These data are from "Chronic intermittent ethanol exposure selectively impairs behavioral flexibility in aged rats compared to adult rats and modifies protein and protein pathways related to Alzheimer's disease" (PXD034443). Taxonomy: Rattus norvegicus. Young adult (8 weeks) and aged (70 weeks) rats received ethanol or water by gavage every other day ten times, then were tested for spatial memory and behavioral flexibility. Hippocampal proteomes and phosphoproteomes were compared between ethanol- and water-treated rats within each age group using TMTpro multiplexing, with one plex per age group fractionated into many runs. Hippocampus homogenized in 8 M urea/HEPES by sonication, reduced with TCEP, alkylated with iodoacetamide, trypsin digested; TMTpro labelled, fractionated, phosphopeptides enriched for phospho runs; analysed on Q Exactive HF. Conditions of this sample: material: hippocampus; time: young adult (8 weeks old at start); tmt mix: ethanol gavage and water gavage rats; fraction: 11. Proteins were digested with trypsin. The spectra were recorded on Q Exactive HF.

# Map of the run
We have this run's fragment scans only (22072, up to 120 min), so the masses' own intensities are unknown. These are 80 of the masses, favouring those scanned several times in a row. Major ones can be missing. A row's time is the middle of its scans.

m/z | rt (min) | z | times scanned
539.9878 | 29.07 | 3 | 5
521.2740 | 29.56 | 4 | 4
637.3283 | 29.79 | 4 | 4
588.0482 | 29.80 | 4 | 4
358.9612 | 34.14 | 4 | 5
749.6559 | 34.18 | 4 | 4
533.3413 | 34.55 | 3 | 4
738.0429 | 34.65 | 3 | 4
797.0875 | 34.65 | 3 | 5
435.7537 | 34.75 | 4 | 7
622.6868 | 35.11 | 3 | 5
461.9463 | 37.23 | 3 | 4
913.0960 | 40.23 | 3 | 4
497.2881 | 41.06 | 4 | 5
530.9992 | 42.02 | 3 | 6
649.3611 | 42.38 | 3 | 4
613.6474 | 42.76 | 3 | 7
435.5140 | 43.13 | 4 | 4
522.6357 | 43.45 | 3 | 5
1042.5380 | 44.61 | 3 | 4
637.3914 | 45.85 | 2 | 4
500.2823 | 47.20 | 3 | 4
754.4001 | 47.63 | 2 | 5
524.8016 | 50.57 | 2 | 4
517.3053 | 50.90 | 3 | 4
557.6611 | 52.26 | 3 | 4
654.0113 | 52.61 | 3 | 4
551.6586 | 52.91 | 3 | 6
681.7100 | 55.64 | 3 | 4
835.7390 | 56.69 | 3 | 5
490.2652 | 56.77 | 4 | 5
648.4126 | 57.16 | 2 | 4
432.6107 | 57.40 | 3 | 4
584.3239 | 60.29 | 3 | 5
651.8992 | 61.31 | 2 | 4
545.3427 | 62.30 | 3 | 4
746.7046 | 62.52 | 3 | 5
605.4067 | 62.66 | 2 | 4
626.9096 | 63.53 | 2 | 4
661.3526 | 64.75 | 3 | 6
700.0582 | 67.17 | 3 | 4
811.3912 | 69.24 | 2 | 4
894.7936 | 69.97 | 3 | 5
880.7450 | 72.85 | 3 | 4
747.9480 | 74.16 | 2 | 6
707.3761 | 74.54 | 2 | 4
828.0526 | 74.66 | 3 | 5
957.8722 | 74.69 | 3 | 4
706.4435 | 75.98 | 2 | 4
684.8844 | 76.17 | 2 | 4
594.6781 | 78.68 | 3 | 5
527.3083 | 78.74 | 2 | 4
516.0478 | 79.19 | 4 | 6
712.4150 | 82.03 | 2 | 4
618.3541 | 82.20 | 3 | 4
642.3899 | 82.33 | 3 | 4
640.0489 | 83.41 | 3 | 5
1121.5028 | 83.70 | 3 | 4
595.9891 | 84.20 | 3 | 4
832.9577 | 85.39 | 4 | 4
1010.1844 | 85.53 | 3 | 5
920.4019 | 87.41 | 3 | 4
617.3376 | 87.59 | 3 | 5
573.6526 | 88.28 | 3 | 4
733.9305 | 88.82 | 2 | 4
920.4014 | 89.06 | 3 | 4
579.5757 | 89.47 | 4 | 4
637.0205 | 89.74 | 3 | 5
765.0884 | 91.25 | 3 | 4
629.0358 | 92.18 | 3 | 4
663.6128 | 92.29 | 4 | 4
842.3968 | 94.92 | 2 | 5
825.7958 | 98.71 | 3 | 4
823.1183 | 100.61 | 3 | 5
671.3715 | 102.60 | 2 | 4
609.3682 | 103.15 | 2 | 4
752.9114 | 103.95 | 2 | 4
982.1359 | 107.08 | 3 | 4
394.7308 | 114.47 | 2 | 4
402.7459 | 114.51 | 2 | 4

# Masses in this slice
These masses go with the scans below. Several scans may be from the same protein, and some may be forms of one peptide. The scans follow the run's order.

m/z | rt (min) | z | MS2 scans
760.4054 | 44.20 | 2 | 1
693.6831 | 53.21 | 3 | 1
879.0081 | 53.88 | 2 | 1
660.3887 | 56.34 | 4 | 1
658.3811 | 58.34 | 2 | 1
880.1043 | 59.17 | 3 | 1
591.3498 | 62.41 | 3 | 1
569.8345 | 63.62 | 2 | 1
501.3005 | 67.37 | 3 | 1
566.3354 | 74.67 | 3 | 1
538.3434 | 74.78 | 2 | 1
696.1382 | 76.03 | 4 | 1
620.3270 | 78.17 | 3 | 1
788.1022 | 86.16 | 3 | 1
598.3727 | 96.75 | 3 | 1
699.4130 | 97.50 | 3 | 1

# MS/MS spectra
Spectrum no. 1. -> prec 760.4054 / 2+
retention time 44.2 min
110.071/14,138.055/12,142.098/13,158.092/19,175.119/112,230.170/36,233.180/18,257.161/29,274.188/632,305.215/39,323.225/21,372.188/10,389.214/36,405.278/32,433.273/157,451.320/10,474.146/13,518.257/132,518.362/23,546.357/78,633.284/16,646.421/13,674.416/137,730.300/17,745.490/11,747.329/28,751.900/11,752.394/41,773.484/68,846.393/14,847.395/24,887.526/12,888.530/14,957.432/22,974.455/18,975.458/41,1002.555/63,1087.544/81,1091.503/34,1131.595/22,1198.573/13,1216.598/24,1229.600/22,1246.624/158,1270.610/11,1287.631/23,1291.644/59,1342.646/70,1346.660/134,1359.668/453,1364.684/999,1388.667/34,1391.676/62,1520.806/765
Peak identities: y2 (274.188), b8 (1246.624), b1 (433.273), b3 (674.416), y4 (518.257), y1 (175.119), y9 (1087.544), b2 (546.357), b4 (773.484), b6 (1002.555), whole tag (305.215), y3 (389.214), a1 (405.278), y2-NH3 (257.161), y6 (747.329), a2 (518.362), b7 (1131.595), y8-NH3 (957.432), b8-NH3 (1229.600), y1-NH3 (158.092), y8 (974.455), y6-NH3 (730.300), y5 (633.284), y7 (846.393), b5 13C (888.530), a3 (646.421), internal NDED (474.146), b5 (887.526), a4 (745.490), y3-NH3 (372.188)
Plausible peptides:
  [TMTpro]-QIQVNDEDVR (prob. 99%)

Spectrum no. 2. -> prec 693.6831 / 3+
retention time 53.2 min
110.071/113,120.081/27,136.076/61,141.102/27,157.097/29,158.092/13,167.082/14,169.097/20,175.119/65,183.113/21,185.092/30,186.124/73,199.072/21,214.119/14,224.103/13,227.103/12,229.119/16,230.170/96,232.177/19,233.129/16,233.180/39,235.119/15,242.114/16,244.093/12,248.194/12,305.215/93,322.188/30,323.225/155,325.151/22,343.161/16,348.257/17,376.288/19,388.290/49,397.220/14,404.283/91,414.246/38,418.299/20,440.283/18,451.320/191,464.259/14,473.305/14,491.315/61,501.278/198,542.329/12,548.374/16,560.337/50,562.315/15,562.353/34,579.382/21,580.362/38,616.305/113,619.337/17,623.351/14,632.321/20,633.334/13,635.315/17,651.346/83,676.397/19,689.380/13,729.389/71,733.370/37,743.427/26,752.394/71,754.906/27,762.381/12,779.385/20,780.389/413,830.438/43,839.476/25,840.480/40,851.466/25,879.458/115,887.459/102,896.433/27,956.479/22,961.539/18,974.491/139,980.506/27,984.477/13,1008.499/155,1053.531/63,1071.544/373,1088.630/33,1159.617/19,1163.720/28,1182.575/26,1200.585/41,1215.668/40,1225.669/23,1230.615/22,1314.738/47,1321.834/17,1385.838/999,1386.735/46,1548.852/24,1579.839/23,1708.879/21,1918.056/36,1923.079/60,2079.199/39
Peak identities: b4 (780.389), y11 (1071.544), y5 (501.278), b6 (1008.499), y10 (974.491), b5 (879.458), y6 (616.305), y9 (887.459), whole tag (305.215), b1 (404.283), b3 (651.346), a4 (752.394), y7 (729.389), y1 (175.119), y11-H2O (1053.531), b2 (491.315), y8 (830.438), y12 (1200.585), y4 (414.246), internal PS (185.092), internal PS-CO (157.097), internal PA-CO (141.102), a6 (980.506), y12-H2O (1182.575), a5 (851.466), y10-H2O (956.479), internal PA (169.097), a1 (376.288), internal PSGT (343.161), internal EV (229.119), internal PSG (242.114), b2-H2O (473.305), y4-NH3 (397.220), internal PS-H2O (167.082), a3 (623.351), b3-H2O (633.334), internal PSG-H2O (224.103), y1-NH3 (158.092), b4-H2O (762.381), internal EP (227.103)
Plausible peptides:
  [TMTpro]-VSC[Carbamidomethyl]EVEPSGTIDSPAAR (prob. 99%)

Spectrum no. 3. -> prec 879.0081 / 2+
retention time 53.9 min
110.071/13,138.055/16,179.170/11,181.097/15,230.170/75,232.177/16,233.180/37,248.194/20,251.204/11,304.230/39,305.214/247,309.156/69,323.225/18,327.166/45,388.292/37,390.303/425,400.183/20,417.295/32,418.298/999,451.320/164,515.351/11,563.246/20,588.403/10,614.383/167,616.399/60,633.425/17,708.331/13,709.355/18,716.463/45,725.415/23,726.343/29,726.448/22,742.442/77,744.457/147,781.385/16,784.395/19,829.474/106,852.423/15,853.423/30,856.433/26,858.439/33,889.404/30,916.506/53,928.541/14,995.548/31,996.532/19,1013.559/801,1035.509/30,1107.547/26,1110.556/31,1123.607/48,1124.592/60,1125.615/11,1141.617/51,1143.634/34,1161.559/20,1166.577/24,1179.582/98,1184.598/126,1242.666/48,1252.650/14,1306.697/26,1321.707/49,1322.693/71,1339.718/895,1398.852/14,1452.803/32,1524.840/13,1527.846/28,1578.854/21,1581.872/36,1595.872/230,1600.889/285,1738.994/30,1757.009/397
Peak identities: b1 (418.298), y9 (1339.718), y6 (1013.559), a1 (390.303), p (1757.009), whole tag (305.214), y2 (614.383), y1 (451.320), b4 (744.457), y4 (829.474), y3 (742.442), y9-NH3 (1322.693), internal PTQ-H2O (309.156), b3 (616.399), y7-NH3 (1124.592), y5 (916.506), y7 (1141.617), y9-H2O (1321.707), y7-H2O (1123.607), y8 (1242.666), internal PTQ (327.166), a4 (716.463), b8 (1143.634), y6-H2O (995.548), b9 (1306.697), y3-NH3 (725.415), b4-H2O (726.448), internal PSSQY (563.246), internal QPSS (400.183), y6-NH3 (996.532), b6 (928.541), b8-H2O (1125.615), b2 (515.351), a3 (588.403)
Plausible peptides:
  [TMTpro]-IPTQPSSQYK[TMTpro] (prob. 99%)

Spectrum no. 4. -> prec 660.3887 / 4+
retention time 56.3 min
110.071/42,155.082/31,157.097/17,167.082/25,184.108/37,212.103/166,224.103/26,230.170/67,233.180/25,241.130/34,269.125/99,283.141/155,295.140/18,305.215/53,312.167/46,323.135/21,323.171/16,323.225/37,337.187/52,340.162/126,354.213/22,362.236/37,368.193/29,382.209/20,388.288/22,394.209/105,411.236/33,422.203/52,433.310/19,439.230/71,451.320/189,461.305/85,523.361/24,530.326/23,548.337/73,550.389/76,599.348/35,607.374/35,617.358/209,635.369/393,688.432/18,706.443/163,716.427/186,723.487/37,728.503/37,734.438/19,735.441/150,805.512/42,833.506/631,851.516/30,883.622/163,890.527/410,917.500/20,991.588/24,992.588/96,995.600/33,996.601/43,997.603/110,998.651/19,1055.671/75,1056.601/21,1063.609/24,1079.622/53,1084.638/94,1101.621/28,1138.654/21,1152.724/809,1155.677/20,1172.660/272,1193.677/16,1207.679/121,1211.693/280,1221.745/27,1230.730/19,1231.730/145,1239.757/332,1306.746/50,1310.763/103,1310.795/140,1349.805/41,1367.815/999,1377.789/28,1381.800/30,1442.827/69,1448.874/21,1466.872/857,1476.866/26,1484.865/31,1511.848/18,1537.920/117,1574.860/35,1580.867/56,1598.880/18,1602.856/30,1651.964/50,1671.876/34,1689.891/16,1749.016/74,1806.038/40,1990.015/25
Peak identities: y8 (1367.815), y9 (1466.872), y5 (1152.724), b6 (833.506), b7 (890.527), b4 (635.369), y6 (1239.757), b10 (1172.660), b4-H2O (617.358), y1 (451.320), b5-H2O (716.427), internal PN (212.103), y2 (883.622), a5 (706.443), internal PNA (283.141), y7 (1310.795), internal GPNA (340.162), y10 (1537.920), internal GPN (269.125), b2 (461.305), y4 (1055.671), y12 (1749.016), b3 (548.337), internal PNAVG (439.230), whole tag (305.215), y11 (1651.964), a6 (805.512), y8-H2O (1349.805), y13 (1806.038), b1 (362.236), internal PN-CO (184.108), a4 (607.374), internal GP (155.082), internal VGPN (368.193), b9 (1101.621), y6-H2O (1221.745), b3-H2O (530.326), y9-H2O (1448.874), internal PNAV (382.209), a2 (433.310), y3 (998.651), b5 (734.438), internal VG (157.097)
Plausible peptides:
  [TMTpro]-GVSSVVGPNAVGASPGDK[TMTpro]K[TMTpro] (prob. 99%)

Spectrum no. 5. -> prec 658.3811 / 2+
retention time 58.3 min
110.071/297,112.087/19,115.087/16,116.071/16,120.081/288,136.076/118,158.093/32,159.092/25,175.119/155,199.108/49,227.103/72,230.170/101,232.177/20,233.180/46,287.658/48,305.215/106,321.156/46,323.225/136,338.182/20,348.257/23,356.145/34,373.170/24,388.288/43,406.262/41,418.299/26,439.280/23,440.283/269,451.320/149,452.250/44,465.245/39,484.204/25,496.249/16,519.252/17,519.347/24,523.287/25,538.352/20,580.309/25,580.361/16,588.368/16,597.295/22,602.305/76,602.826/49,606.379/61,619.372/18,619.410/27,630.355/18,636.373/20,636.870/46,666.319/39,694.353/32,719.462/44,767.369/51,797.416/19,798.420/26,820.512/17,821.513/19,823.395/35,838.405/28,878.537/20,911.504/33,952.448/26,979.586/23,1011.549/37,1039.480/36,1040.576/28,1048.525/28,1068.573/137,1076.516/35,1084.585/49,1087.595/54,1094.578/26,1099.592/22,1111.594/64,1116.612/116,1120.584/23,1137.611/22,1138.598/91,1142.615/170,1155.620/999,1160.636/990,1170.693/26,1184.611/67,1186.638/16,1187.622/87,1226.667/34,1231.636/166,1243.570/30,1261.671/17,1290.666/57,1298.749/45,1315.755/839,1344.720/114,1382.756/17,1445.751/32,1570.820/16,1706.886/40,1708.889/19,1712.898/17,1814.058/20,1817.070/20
Peak identities: p (1315.755), y1 (175.119), Y immonium (136.076), whole tag (305.215), b3 (606.379), y2-NH3 (321.156), b4 (719.462), b1 (406.262), y1-NH3 (158.093), b2 (519.347), y5 (597.295), y2 (338.182), R-NH3 immonium (112.087), y7 (797.416), b5 (820.512), b3-H2O (588.368), y4 (496.249)
Plausible peptides:
  [TMTpro]-TLSLTGTYR (prob. 90%)

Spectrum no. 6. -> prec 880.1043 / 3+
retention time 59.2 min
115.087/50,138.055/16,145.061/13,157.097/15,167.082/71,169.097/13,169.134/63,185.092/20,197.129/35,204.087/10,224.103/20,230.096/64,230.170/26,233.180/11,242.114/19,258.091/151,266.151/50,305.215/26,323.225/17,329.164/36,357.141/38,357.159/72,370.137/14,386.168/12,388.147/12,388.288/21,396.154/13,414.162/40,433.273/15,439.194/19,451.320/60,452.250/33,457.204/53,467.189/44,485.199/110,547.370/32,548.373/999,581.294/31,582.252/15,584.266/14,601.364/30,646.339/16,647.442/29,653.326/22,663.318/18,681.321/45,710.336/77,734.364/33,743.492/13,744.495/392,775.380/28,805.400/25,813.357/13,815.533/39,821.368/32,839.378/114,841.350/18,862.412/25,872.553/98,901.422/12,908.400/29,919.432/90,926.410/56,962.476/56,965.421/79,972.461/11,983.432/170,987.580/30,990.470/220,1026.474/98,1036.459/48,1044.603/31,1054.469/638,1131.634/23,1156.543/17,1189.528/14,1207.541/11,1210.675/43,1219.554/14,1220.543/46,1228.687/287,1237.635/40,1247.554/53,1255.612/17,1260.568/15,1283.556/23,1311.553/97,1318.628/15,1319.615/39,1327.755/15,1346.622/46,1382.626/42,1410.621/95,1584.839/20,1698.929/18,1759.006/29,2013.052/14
Peak identities: y2 (548.373), b7 (1054.469), y4 (744.495), y10 (1228.687), b7-CH4SO (990.470), b6 (983.432), internal PC[Carbamidomethyl] (258.091), b4 (839.378), internal PSGN[Deamidated]GA (485.199), a7 (1026.474), y6 (872.553), b9 (1311.553), b10 (1410.621), b6-CH4SO (919.432), b6-H2O (965.421), b3 (710.336), internal PC[Carbamidomethyl]V (357.159), internal PS-H2O (167.082), internal PC[Carbamidomethyl]-CO (230.096), internal VP-CO (169.134), y1 (451.320), b5 (926.410), b9-CH4SO (1247.554), b7-H2O (1036.459), b10-CH4SO (1346.622), y10-H2O (1210.675), a10 (1382.626), internal PSGN[Deamidated]G (414.162), y5 (815.533), internal PSGN[Deamidated] (357.141), internal VP (197.129), b1 (452.250), b4-H2O (821.368), y8 (1044.603), b2 (581.294), y7 (987.580), y3 (647.442), b5-H2O (908.400), b4-CH4SO (775.380), whole tag (305.215), b5-CH4SO (862.412), y9 (1131.634), a9 (1283.556), internal PSG-H2O (224.103), internal PS (185.092), y13 (1584.839), internal PSG (242.114), b3-CH4SO (646.339), y11 (1327.755), internal PS-CO (157.097), internal SG (145.061), internal AP (169.097)
Plausible peptides:
  [TMTpro]-M[Oxidation]EEESGAPC[Carbamidomethyl]VPSGN[Deamidated]GAPVPK[TMTpro] (prob. 99%)

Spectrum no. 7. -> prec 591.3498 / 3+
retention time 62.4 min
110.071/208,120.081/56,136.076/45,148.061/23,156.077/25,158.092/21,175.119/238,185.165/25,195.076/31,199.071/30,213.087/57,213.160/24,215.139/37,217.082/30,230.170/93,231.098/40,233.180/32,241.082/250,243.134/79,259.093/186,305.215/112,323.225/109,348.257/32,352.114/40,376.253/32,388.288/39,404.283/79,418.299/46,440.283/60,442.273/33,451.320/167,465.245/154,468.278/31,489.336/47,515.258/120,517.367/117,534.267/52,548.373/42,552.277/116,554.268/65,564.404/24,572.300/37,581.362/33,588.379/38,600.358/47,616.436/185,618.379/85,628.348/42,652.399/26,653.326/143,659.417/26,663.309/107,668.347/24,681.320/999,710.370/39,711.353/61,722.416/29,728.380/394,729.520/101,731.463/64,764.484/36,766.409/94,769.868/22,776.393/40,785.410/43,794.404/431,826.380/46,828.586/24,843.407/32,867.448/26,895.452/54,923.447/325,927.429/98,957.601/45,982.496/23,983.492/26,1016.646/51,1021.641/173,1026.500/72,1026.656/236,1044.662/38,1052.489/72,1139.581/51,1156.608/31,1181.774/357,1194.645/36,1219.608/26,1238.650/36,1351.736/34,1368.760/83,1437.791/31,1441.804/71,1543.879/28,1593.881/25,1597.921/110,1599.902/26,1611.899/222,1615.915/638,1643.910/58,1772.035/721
Peak identities: p (1772.035), y6 (728.380), y1 (175.119), b7-H2O (1026.656), b3 (616.436), y4 (515.258), b2 (517.367), whole tag (305.215), b12 (1597.921), b4 (729.520), y8-NH3 (927.429), y12 (1368.760), b1 (404.283), y9-NH3 (1026.500), y6-NH3 (711.353), y10-NH3 (1139.581), y7-NH3 (826.380), y6-H2O (710.370), b7 (1044.662), y11-NH3 (1238.650), y12-NH3 (1351.736), y7 (843.407), y10 (1156.608), b5 (828.586), y1-NH3 (158.092)
Plausible peptides:
  [TMTpro]-VLVIVTDGRPQDR (prob. 99%)

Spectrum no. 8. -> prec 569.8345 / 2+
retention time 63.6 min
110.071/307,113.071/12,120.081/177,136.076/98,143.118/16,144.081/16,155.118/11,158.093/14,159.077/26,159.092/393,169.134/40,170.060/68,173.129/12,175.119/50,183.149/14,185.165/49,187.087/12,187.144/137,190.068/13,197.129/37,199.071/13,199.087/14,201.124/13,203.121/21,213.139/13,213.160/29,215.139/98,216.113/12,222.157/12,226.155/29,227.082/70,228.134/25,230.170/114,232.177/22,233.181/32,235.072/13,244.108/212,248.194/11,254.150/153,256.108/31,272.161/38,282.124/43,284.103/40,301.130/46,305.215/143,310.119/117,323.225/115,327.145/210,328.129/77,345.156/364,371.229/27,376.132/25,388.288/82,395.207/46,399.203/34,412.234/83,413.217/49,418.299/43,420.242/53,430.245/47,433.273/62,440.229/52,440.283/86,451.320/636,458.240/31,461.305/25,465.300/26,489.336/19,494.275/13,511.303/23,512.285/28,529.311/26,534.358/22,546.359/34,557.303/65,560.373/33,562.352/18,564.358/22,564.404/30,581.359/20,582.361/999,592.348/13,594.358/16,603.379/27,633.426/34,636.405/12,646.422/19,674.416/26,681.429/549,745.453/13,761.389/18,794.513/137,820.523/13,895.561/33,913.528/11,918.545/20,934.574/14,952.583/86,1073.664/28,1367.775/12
Peak identities: y2 (582.361), y1 (451.320), y3 (681.429), W immonium (159.092), b3 (345.156), b2 (244.108), b3-H2O (327.145), internal GTL-H2O (254.150), whole tag (305.215), internal TL-CO (187.144), y4 (794.513), internal TL (215.139), y6 (952.583), b5 (557.303), b4-H2O (440.229), internal LV-CO (185.165), a4 (430.245), internal GTL (272.161), internal TL-H2O (197.129), y5 (895.561), b4 (458.240), internal LV (213.160), internal GTLV (371.229), a5 (529.311), internal GT (159.077), y6-H2O (934.574), a2 (216.113)
Plausible peptides:
  WGTLVMK[TMTpro] (prob. 99%)

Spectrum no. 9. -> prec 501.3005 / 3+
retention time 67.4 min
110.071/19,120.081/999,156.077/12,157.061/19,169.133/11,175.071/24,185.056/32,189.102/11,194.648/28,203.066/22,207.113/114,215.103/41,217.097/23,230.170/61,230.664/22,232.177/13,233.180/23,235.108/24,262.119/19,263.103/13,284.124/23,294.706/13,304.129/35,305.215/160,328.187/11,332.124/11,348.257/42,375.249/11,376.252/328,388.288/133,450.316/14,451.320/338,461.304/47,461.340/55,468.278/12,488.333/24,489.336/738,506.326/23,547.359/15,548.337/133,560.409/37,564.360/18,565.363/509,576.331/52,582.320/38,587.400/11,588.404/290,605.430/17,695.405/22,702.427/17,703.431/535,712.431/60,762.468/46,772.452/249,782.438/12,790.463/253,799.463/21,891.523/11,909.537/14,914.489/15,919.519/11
Peak identities: F immonium (120.081), b2 (489.336), b4 (703.431), y2 (565.363), y1 (451.320), b1 (376.252), b3 (588.404), b5 (790.463), b5-H2O (772.452), whole tag (305.215), y2-NH3 (548.337), internal SF-CO (207.113), y3 (712.431), a2 (461.340), a5 (762.468), a1 (348.257), internal VD (215.103), a3 (560.409), internal DS-H2O (185.056), internal DS-CO (175.071), internal SF (235.108), internal SF-H2O (217.097), y3-NH3 (695.405), internal DS (203.066), y4 (799.463), internal FN (262.119), y5 (914.489), y4-NH3 (782.438), internal LVD (328.187), b6-H2O (919.519)
Plausible peptides:
  [TMTpro]-ALVDSFNK[TMTpro] (prob. 99%)

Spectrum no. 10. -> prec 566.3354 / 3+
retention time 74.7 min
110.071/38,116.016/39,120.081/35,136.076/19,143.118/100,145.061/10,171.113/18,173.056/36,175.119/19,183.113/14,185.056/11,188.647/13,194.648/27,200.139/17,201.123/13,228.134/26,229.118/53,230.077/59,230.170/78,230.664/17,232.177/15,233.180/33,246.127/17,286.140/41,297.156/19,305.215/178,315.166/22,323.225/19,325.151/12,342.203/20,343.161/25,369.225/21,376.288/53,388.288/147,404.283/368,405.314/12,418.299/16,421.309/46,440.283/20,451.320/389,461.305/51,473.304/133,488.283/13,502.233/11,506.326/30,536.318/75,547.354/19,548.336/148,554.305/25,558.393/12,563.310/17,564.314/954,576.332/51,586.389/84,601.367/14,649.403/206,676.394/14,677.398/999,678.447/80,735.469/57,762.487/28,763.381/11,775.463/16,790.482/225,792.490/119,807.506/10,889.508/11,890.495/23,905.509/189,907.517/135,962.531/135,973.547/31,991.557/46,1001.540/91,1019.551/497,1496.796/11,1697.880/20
Peak identities: b3 (677.398), b2 (564.314), b7 (1019.551), y1 (451.320), b1 (404.283), b4 (790.482), a3 (649.403), b5 (905.509), whole tag (305.215), y2-NH3 (548.336), b6 (962.531), y6 (907.517), y5 (792.490), internal GI-CO (143.118), b7-H2O (1001.540), y3 (678.447), a2 (536.318), internal DGG (230.077), y4 (735.469), internal LD (229.118), a1 (376.288), a7 (991.557), internal LDG (286.140), internal DG (173.056), a4 (762.487), internal IN (228.134), internal LDGG (343.161), y6-NH3 (890.495), internal ILD (342.203), y2-H2O (547.354), internal GI (171.113), internal IN-CO (200.139), y5-NH3 (775.463), internal LD-CO (201.123), internal C[Carbamidomethyl]ILD (502.233), y6-H2O (889.508), internal DG-CO (145.061)
Plausible peptides:
  [TMTpro]-VC[Carbamidomethyl]ILDGGINK[TMTpro] (prob. 99%)

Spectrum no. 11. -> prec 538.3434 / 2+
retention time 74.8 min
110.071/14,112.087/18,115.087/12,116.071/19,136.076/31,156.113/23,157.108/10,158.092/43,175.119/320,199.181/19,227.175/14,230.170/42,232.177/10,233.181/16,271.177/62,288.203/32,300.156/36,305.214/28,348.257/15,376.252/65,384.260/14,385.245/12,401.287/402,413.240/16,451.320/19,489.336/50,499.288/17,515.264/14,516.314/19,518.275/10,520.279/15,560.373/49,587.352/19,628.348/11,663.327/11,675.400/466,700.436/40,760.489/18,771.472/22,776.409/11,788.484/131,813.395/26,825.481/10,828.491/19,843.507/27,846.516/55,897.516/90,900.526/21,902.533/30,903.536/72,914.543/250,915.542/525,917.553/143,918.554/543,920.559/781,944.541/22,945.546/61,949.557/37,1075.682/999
Peak identities: p (1075.682), b4 (675.400), y3 (401.287), y1 (175.119), b5 (788.484), b1 (376.252), y2-NH3 (271.177), b2 (489.336), b3 (560.373), y1-NH3 (158.092), y6 (700.436), internal LAD (300.156), y2 (288.203), whole tag (305.214), y5 (587.352), y4 (516.314), a5 (760.489), R-NH3 immonium (112.087), y4-NH3 (499.288), internal LADI (413.240), a1 (348.257), y3-NH3 (384.260), y1-H2O (157.108)
Plausible peptides:
  [TMTpro]-ALADILR (prob. 99%)

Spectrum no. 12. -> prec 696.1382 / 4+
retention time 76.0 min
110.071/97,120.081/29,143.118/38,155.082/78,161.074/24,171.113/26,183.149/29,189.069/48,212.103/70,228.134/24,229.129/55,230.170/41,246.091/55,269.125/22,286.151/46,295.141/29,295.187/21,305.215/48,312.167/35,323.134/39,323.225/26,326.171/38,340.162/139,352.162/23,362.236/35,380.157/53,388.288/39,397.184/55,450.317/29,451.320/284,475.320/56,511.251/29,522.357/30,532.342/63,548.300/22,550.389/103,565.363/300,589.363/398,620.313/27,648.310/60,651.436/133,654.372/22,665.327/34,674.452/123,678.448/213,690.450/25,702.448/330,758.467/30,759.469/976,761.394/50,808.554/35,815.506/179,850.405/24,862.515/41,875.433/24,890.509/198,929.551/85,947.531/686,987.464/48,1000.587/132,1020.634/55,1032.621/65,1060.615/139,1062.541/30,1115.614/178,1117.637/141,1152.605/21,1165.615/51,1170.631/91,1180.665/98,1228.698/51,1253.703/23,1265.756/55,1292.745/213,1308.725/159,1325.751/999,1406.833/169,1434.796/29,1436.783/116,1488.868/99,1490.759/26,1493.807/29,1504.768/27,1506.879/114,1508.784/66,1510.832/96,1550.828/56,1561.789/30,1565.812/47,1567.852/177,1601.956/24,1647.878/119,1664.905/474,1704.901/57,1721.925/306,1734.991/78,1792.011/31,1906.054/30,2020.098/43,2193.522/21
Peak identities: y9 (1325.751), b6 (759.469), b8 (947.531), y13 (1664.905), b4 (589.363), b5 (702.448), y14 (1721.925), y2 (565.363), y1 (451.320), y3 (678.448), b7 (890.509), y4 (815.506), y7 (1115.614), y12 (1567.852), y9-NH3 (1308.725), b10 (1117.637), internal PGGQ (340.162), b9 (1060.615), y6 (1000.587), a5 (674.452), y13-NH3 (1647.878), y10-NH3 (1436.783), H immonium (110.071), y11 (1510.832), y5 (929.551), internal GP (155.082), internal GPG (212.103), a9 (1032.621), b3 (532.342), internal PIDANH (648.310), y14-NH3 (1704.901), y12-NH3 (1550.828), b2 (475.320), internal GMG (246.091), y8 (1228.698), whole tag (305.215), internal GM (189.069), a7 (862.515), internal PID (326.171), internal LG-CO (143.118), b1 (362.236), internal PIDAN (511.251), y11-NH3 (1493.807), internal LG (171.113), internal LN (228.134), internal GM-CO (161.074), b12-H2O (1253.703), internal GPGG (269.125), y9-H2O++ (654.372)
Plausible peptides:
  [TMTpro]-GLGGIGMGLGPGGQPIDANHLNK[TMTpro] (prob. 99%)

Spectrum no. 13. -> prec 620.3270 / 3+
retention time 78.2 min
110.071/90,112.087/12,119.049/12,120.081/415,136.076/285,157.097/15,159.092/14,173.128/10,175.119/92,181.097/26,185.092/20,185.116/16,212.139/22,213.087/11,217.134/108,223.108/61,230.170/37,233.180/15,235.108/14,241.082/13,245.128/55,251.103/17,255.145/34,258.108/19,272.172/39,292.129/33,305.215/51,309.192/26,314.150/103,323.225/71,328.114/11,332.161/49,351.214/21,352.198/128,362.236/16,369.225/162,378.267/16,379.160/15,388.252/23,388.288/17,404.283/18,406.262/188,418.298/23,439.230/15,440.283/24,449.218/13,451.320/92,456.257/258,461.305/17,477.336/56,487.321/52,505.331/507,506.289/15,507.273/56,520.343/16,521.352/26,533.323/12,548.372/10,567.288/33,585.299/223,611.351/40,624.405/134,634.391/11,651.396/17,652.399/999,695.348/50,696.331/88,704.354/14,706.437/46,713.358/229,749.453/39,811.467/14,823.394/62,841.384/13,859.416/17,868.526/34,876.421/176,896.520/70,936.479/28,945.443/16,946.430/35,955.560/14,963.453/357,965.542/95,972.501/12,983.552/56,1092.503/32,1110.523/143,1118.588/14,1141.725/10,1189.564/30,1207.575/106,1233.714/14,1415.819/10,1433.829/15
Peak identities: b3 (652.399), b2 (505.331), F immonium (120.081), y8 (963.453), Y immonium (136.076), y4 (456.257), y6 (713.358), y5 (585.299), b1 (406.262), y7 (876.421), y3 (369.225), y9 (1110.523), a3 (624.405), y3-NH3 (352.198), internal FP-CO (217.134), y10 (1207.575), internal PFS-H2O (314.150), b6-H2O (965.542), y1 (175.119), y6-NH3 (696.331), b5 (896.520), internal SY-CO (223.108), b6 (983.552), a2 (477.336), internal FP (245.128), b2-H2O (487.321), whole tag (305.215), y6-H2O (695.348), internal PFS (332.161), b4 (749.453), y2 (272.172), y8-NH3 (946.430), y2-NH3 (255.145), a5 (868.526), internal YQ (292.129), y5-H2O (567.288), y9-H2O (1092.503), y10-H2O (1189.564), y3-H2O (351.214), internal SP (185.092), internal QE (258.108), internal SY (251.103), y3++ (185.116), y8-H2O (945.443), a1 (378.267), internal SYQ (379.160), internal SP-CO (157.097), y4-NH3 (439.230), internal FS (235.108), a6 (955.560), R-NH3 immonium (112.087), b3-H2O (634.391)
Plausible peptides:
  [TMTpro]-TVFPFSYQESPPR (prob. 99%)

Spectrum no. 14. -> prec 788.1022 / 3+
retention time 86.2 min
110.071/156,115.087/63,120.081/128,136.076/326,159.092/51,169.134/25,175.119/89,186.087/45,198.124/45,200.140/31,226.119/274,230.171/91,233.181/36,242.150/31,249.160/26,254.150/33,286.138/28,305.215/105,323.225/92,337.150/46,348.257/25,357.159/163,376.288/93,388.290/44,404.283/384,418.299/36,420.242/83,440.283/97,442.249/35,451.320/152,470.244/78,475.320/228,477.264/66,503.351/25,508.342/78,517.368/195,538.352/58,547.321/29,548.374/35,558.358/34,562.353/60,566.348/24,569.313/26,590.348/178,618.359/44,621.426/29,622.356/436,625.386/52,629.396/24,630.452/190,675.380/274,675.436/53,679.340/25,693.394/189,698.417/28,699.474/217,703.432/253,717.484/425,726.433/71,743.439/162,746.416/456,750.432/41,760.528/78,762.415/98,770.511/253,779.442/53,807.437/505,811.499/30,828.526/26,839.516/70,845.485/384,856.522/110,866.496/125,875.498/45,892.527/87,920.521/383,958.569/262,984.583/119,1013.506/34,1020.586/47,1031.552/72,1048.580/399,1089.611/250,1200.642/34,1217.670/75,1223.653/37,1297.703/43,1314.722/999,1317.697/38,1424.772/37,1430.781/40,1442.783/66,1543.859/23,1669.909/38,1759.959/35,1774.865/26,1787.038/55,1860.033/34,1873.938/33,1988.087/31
Peak identities: y13 (1314.722), b5 (807.437), y8 (746.416), b3 (622.356), b7 (1048.580), b1 (404.283), y9 (845.485), b6 (920.521), internal QP (226.119), y7 (675.380), y10 (958.569), y11 (1089.611), b2 (475.320), b4 (693.394), internal PQM (357.159), b5-CH4SO (743.439), b7-CH4SO (984.583), b6-CH4SO (856.522), whole tag (305.215), a1 (376.288), y1 (175.119), a6 (892.527), internal PQML (470.244), y12 (1217.670), b7-NH3 (1031.552), y14 (1442.783), a5 (779.442), a7 (1020.586), internal QP-CO (198.124), internal AN (186.087), y6 (618.359), y13-NH3 (1297.703), y16 (1669.909), y14-H2O (1424.772), y12-NH3 (1200.642), b3-CH4SO (558.358), internal IQ (242.150), y5 (547.321), internal PQMLV (569.313), b4-CH4SO (629.396)
Plausible peptides:
  [TMTpro]-VAM[Oxidation]ANIQPQMLVAGATSIAR (prob. 99%)

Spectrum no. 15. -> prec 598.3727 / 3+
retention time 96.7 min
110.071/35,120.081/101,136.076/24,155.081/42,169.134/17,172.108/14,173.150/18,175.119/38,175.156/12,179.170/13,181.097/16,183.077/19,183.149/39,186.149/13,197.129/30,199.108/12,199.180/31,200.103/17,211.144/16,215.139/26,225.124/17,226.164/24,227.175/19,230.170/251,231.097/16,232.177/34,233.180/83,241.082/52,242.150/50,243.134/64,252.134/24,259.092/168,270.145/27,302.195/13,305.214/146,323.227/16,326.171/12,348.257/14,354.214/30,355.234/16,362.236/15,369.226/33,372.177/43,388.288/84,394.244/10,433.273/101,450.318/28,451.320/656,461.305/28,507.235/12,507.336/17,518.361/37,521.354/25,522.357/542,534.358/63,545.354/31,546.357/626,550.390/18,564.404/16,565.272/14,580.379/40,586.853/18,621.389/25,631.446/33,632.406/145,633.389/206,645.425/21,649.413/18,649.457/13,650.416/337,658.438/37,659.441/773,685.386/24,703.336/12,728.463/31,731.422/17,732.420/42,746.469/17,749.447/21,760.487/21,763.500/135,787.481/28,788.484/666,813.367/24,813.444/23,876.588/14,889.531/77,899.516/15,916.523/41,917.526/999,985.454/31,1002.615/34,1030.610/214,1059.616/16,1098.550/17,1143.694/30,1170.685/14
Peak identities: b6 (917.526), b4 (659.441), b5 (788.484), y1 (451.320), b3 (546.357), y2 (522.357), y3 (650.416), b7 (1030.610), y3-NH3 (633.389), internal EE (259.092), whole tag (305.214), y3-H2O (632.406), y4 (763.500), b2 (433.273), a6 (889.531), internal IE (243.134), internal EE-H2O (241.082), internal LQ (242.150), internal IEE (372.177), a3 (518.361), a7 (1002.615), a4 (631.446), internal LI-CO (199.180), b8 (1143.694), internal IE-CO (215.139), y1++ (226.164), a5 (760.487), internal LI (227.175), internal IE-H2O (225.124), y4-NH3 (746.469), internal QA (200.103), internal LLQ (355.234), internal EE-CO (231.097), b6-H2O (899.516), b1 (362.236), internal QA-CO (172.108), y5 (876.588)
Plausible peptides:
  [TMTpro]-GALIEELLQAK[TMTpro] (prob. 99%)

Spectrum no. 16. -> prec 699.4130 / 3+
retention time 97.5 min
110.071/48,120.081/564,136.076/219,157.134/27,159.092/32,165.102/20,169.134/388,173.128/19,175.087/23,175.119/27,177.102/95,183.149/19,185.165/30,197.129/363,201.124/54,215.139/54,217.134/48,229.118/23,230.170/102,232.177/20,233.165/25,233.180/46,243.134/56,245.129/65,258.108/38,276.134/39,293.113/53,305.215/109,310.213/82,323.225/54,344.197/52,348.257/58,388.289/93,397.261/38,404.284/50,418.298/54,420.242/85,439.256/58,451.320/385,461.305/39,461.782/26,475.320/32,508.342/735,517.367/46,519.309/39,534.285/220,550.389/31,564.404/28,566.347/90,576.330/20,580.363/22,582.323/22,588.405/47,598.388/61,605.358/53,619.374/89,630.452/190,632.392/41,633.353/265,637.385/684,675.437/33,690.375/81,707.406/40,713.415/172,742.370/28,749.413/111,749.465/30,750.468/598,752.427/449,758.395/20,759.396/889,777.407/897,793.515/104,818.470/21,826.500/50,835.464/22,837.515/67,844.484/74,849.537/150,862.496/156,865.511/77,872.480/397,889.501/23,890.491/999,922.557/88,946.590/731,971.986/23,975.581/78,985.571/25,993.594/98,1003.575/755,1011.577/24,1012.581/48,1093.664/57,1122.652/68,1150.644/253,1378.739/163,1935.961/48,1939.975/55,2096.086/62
Peak identities: b6 (890.491), b5 (777.407), b5-H2O (759.396), b7 (1003.575), y2 (508.342), y6 (946.590), y3 (637.385), y4 (750.468), F immonium (120.081), b6-H2O (872.480), internal PV-CO (169.134), y1 (451.320), internal PV (197.129), b3 (633.353), b8 (1150.644), b2 (534.285), a6 (862.496), y5 (849.537), a5 (749.413), whole tag (305.215), y3-H2O (619.374), b1 (420.242), internal PVI (310.213), b4 (690.375), a7 (975.581), a8 (1122.652), internal FP (245.129), internal PVIE (439.256), y7 (1093.664), internal IE (243.134), internal IE-CO (215.139), internal SL (201.124), a3 (605.358), internal FPV (344.197), internal FP-CO (217.134), b7-H2O (985.571), internal SL-CO (173.128)
Plausible peptides:
  [TMTpro]-DNVGSLLFPVIEGK[TMTpro] (prob. 99%)

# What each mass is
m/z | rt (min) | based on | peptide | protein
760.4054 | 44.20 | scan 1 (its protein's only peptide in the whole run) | [TMTpro]-QIQVNDEDVR | Rab23 (rests on one peptide)
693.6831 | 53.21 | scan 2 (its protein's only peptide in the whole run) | [TMTpro]-VSC[Carbamidomethyl]EVEPSGTIDSPAAR | Ralgdsl2 (rests on one peptide)
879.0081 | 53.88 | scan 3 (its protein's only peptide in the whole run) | [TMTpro]-IPTQPSSQYK[TMTpro] | Gorasp1 (rests on one peptide)
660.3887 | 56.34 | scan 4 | [TMTpro]-GVSSVVGPNAVGASPGDK[TMTpro]K[TMTpro] | Dis3l2
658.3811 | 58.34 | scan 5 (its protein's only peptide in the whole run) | [TMTpro]-TLSLTGTYR | Tnfrsf21 (rests on one peptide)
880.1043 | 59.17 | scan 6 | [TMTpro]-M[Oxidation]EEESGAPC[Carbamidomethyl]VPSGN[Deamidated]GAPVPK[TMTpro] | Hnrnpm
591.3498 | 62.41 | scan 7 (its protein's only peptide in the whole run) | [TMTpro]-VLVIVTDGRPQDR | Matrilin-4 (A6JX79) (rests on one peptide)
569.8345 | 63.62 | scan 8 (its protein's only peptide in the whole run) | WGTLVMK[TMTpro] | Ano10 (rests on one peptide)
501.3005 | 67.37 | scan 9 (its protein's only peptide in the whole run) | [TMTpro]-ALVDSFNK[TMTpro] | Creld1 (rests on one peptide)
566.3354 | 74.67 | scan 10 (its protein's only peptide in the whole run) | [TMTpro]-VC[Carbamidomethyl]ILDGGINK[TMTpro] | Tbck (rests on one peptide)
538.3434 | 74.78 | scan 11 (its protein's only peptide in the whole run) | [TMTpro]-ALADILR | Shisa6 (rests on one peptide)
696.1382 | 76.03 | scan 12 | [TMTpro]-GLGGIGMGLGPGGQPIDANHLNK[TMTpro] | Hnrnpm
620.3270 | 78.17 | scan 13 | [TMTpro]-TVFPFSYQESPPR | Prkag2
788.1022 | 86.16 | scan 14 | [TMTpro]-VAM[Oxidation]ANIQPQMLVAGATSIAR | Vcl
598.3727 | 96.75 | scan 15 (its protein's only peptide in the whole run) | [TMTpro]-GALIEELLQAK[TMTpro] | Cgnl1 (rests on one peptide)
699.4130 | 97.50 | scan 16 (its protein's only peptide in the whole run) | [TMTpro]-DNVGSLLFPVIEGK[TMTpro] | Pigg (rests on one peptide)

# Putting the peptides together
- Scans 6 and 12: 2 peptides of Heterogeneous nuclear ribonucleoprotein M (Hnrnpm, Q62826). These scans cover residues 18-37 and 260-282 of its 690 residues.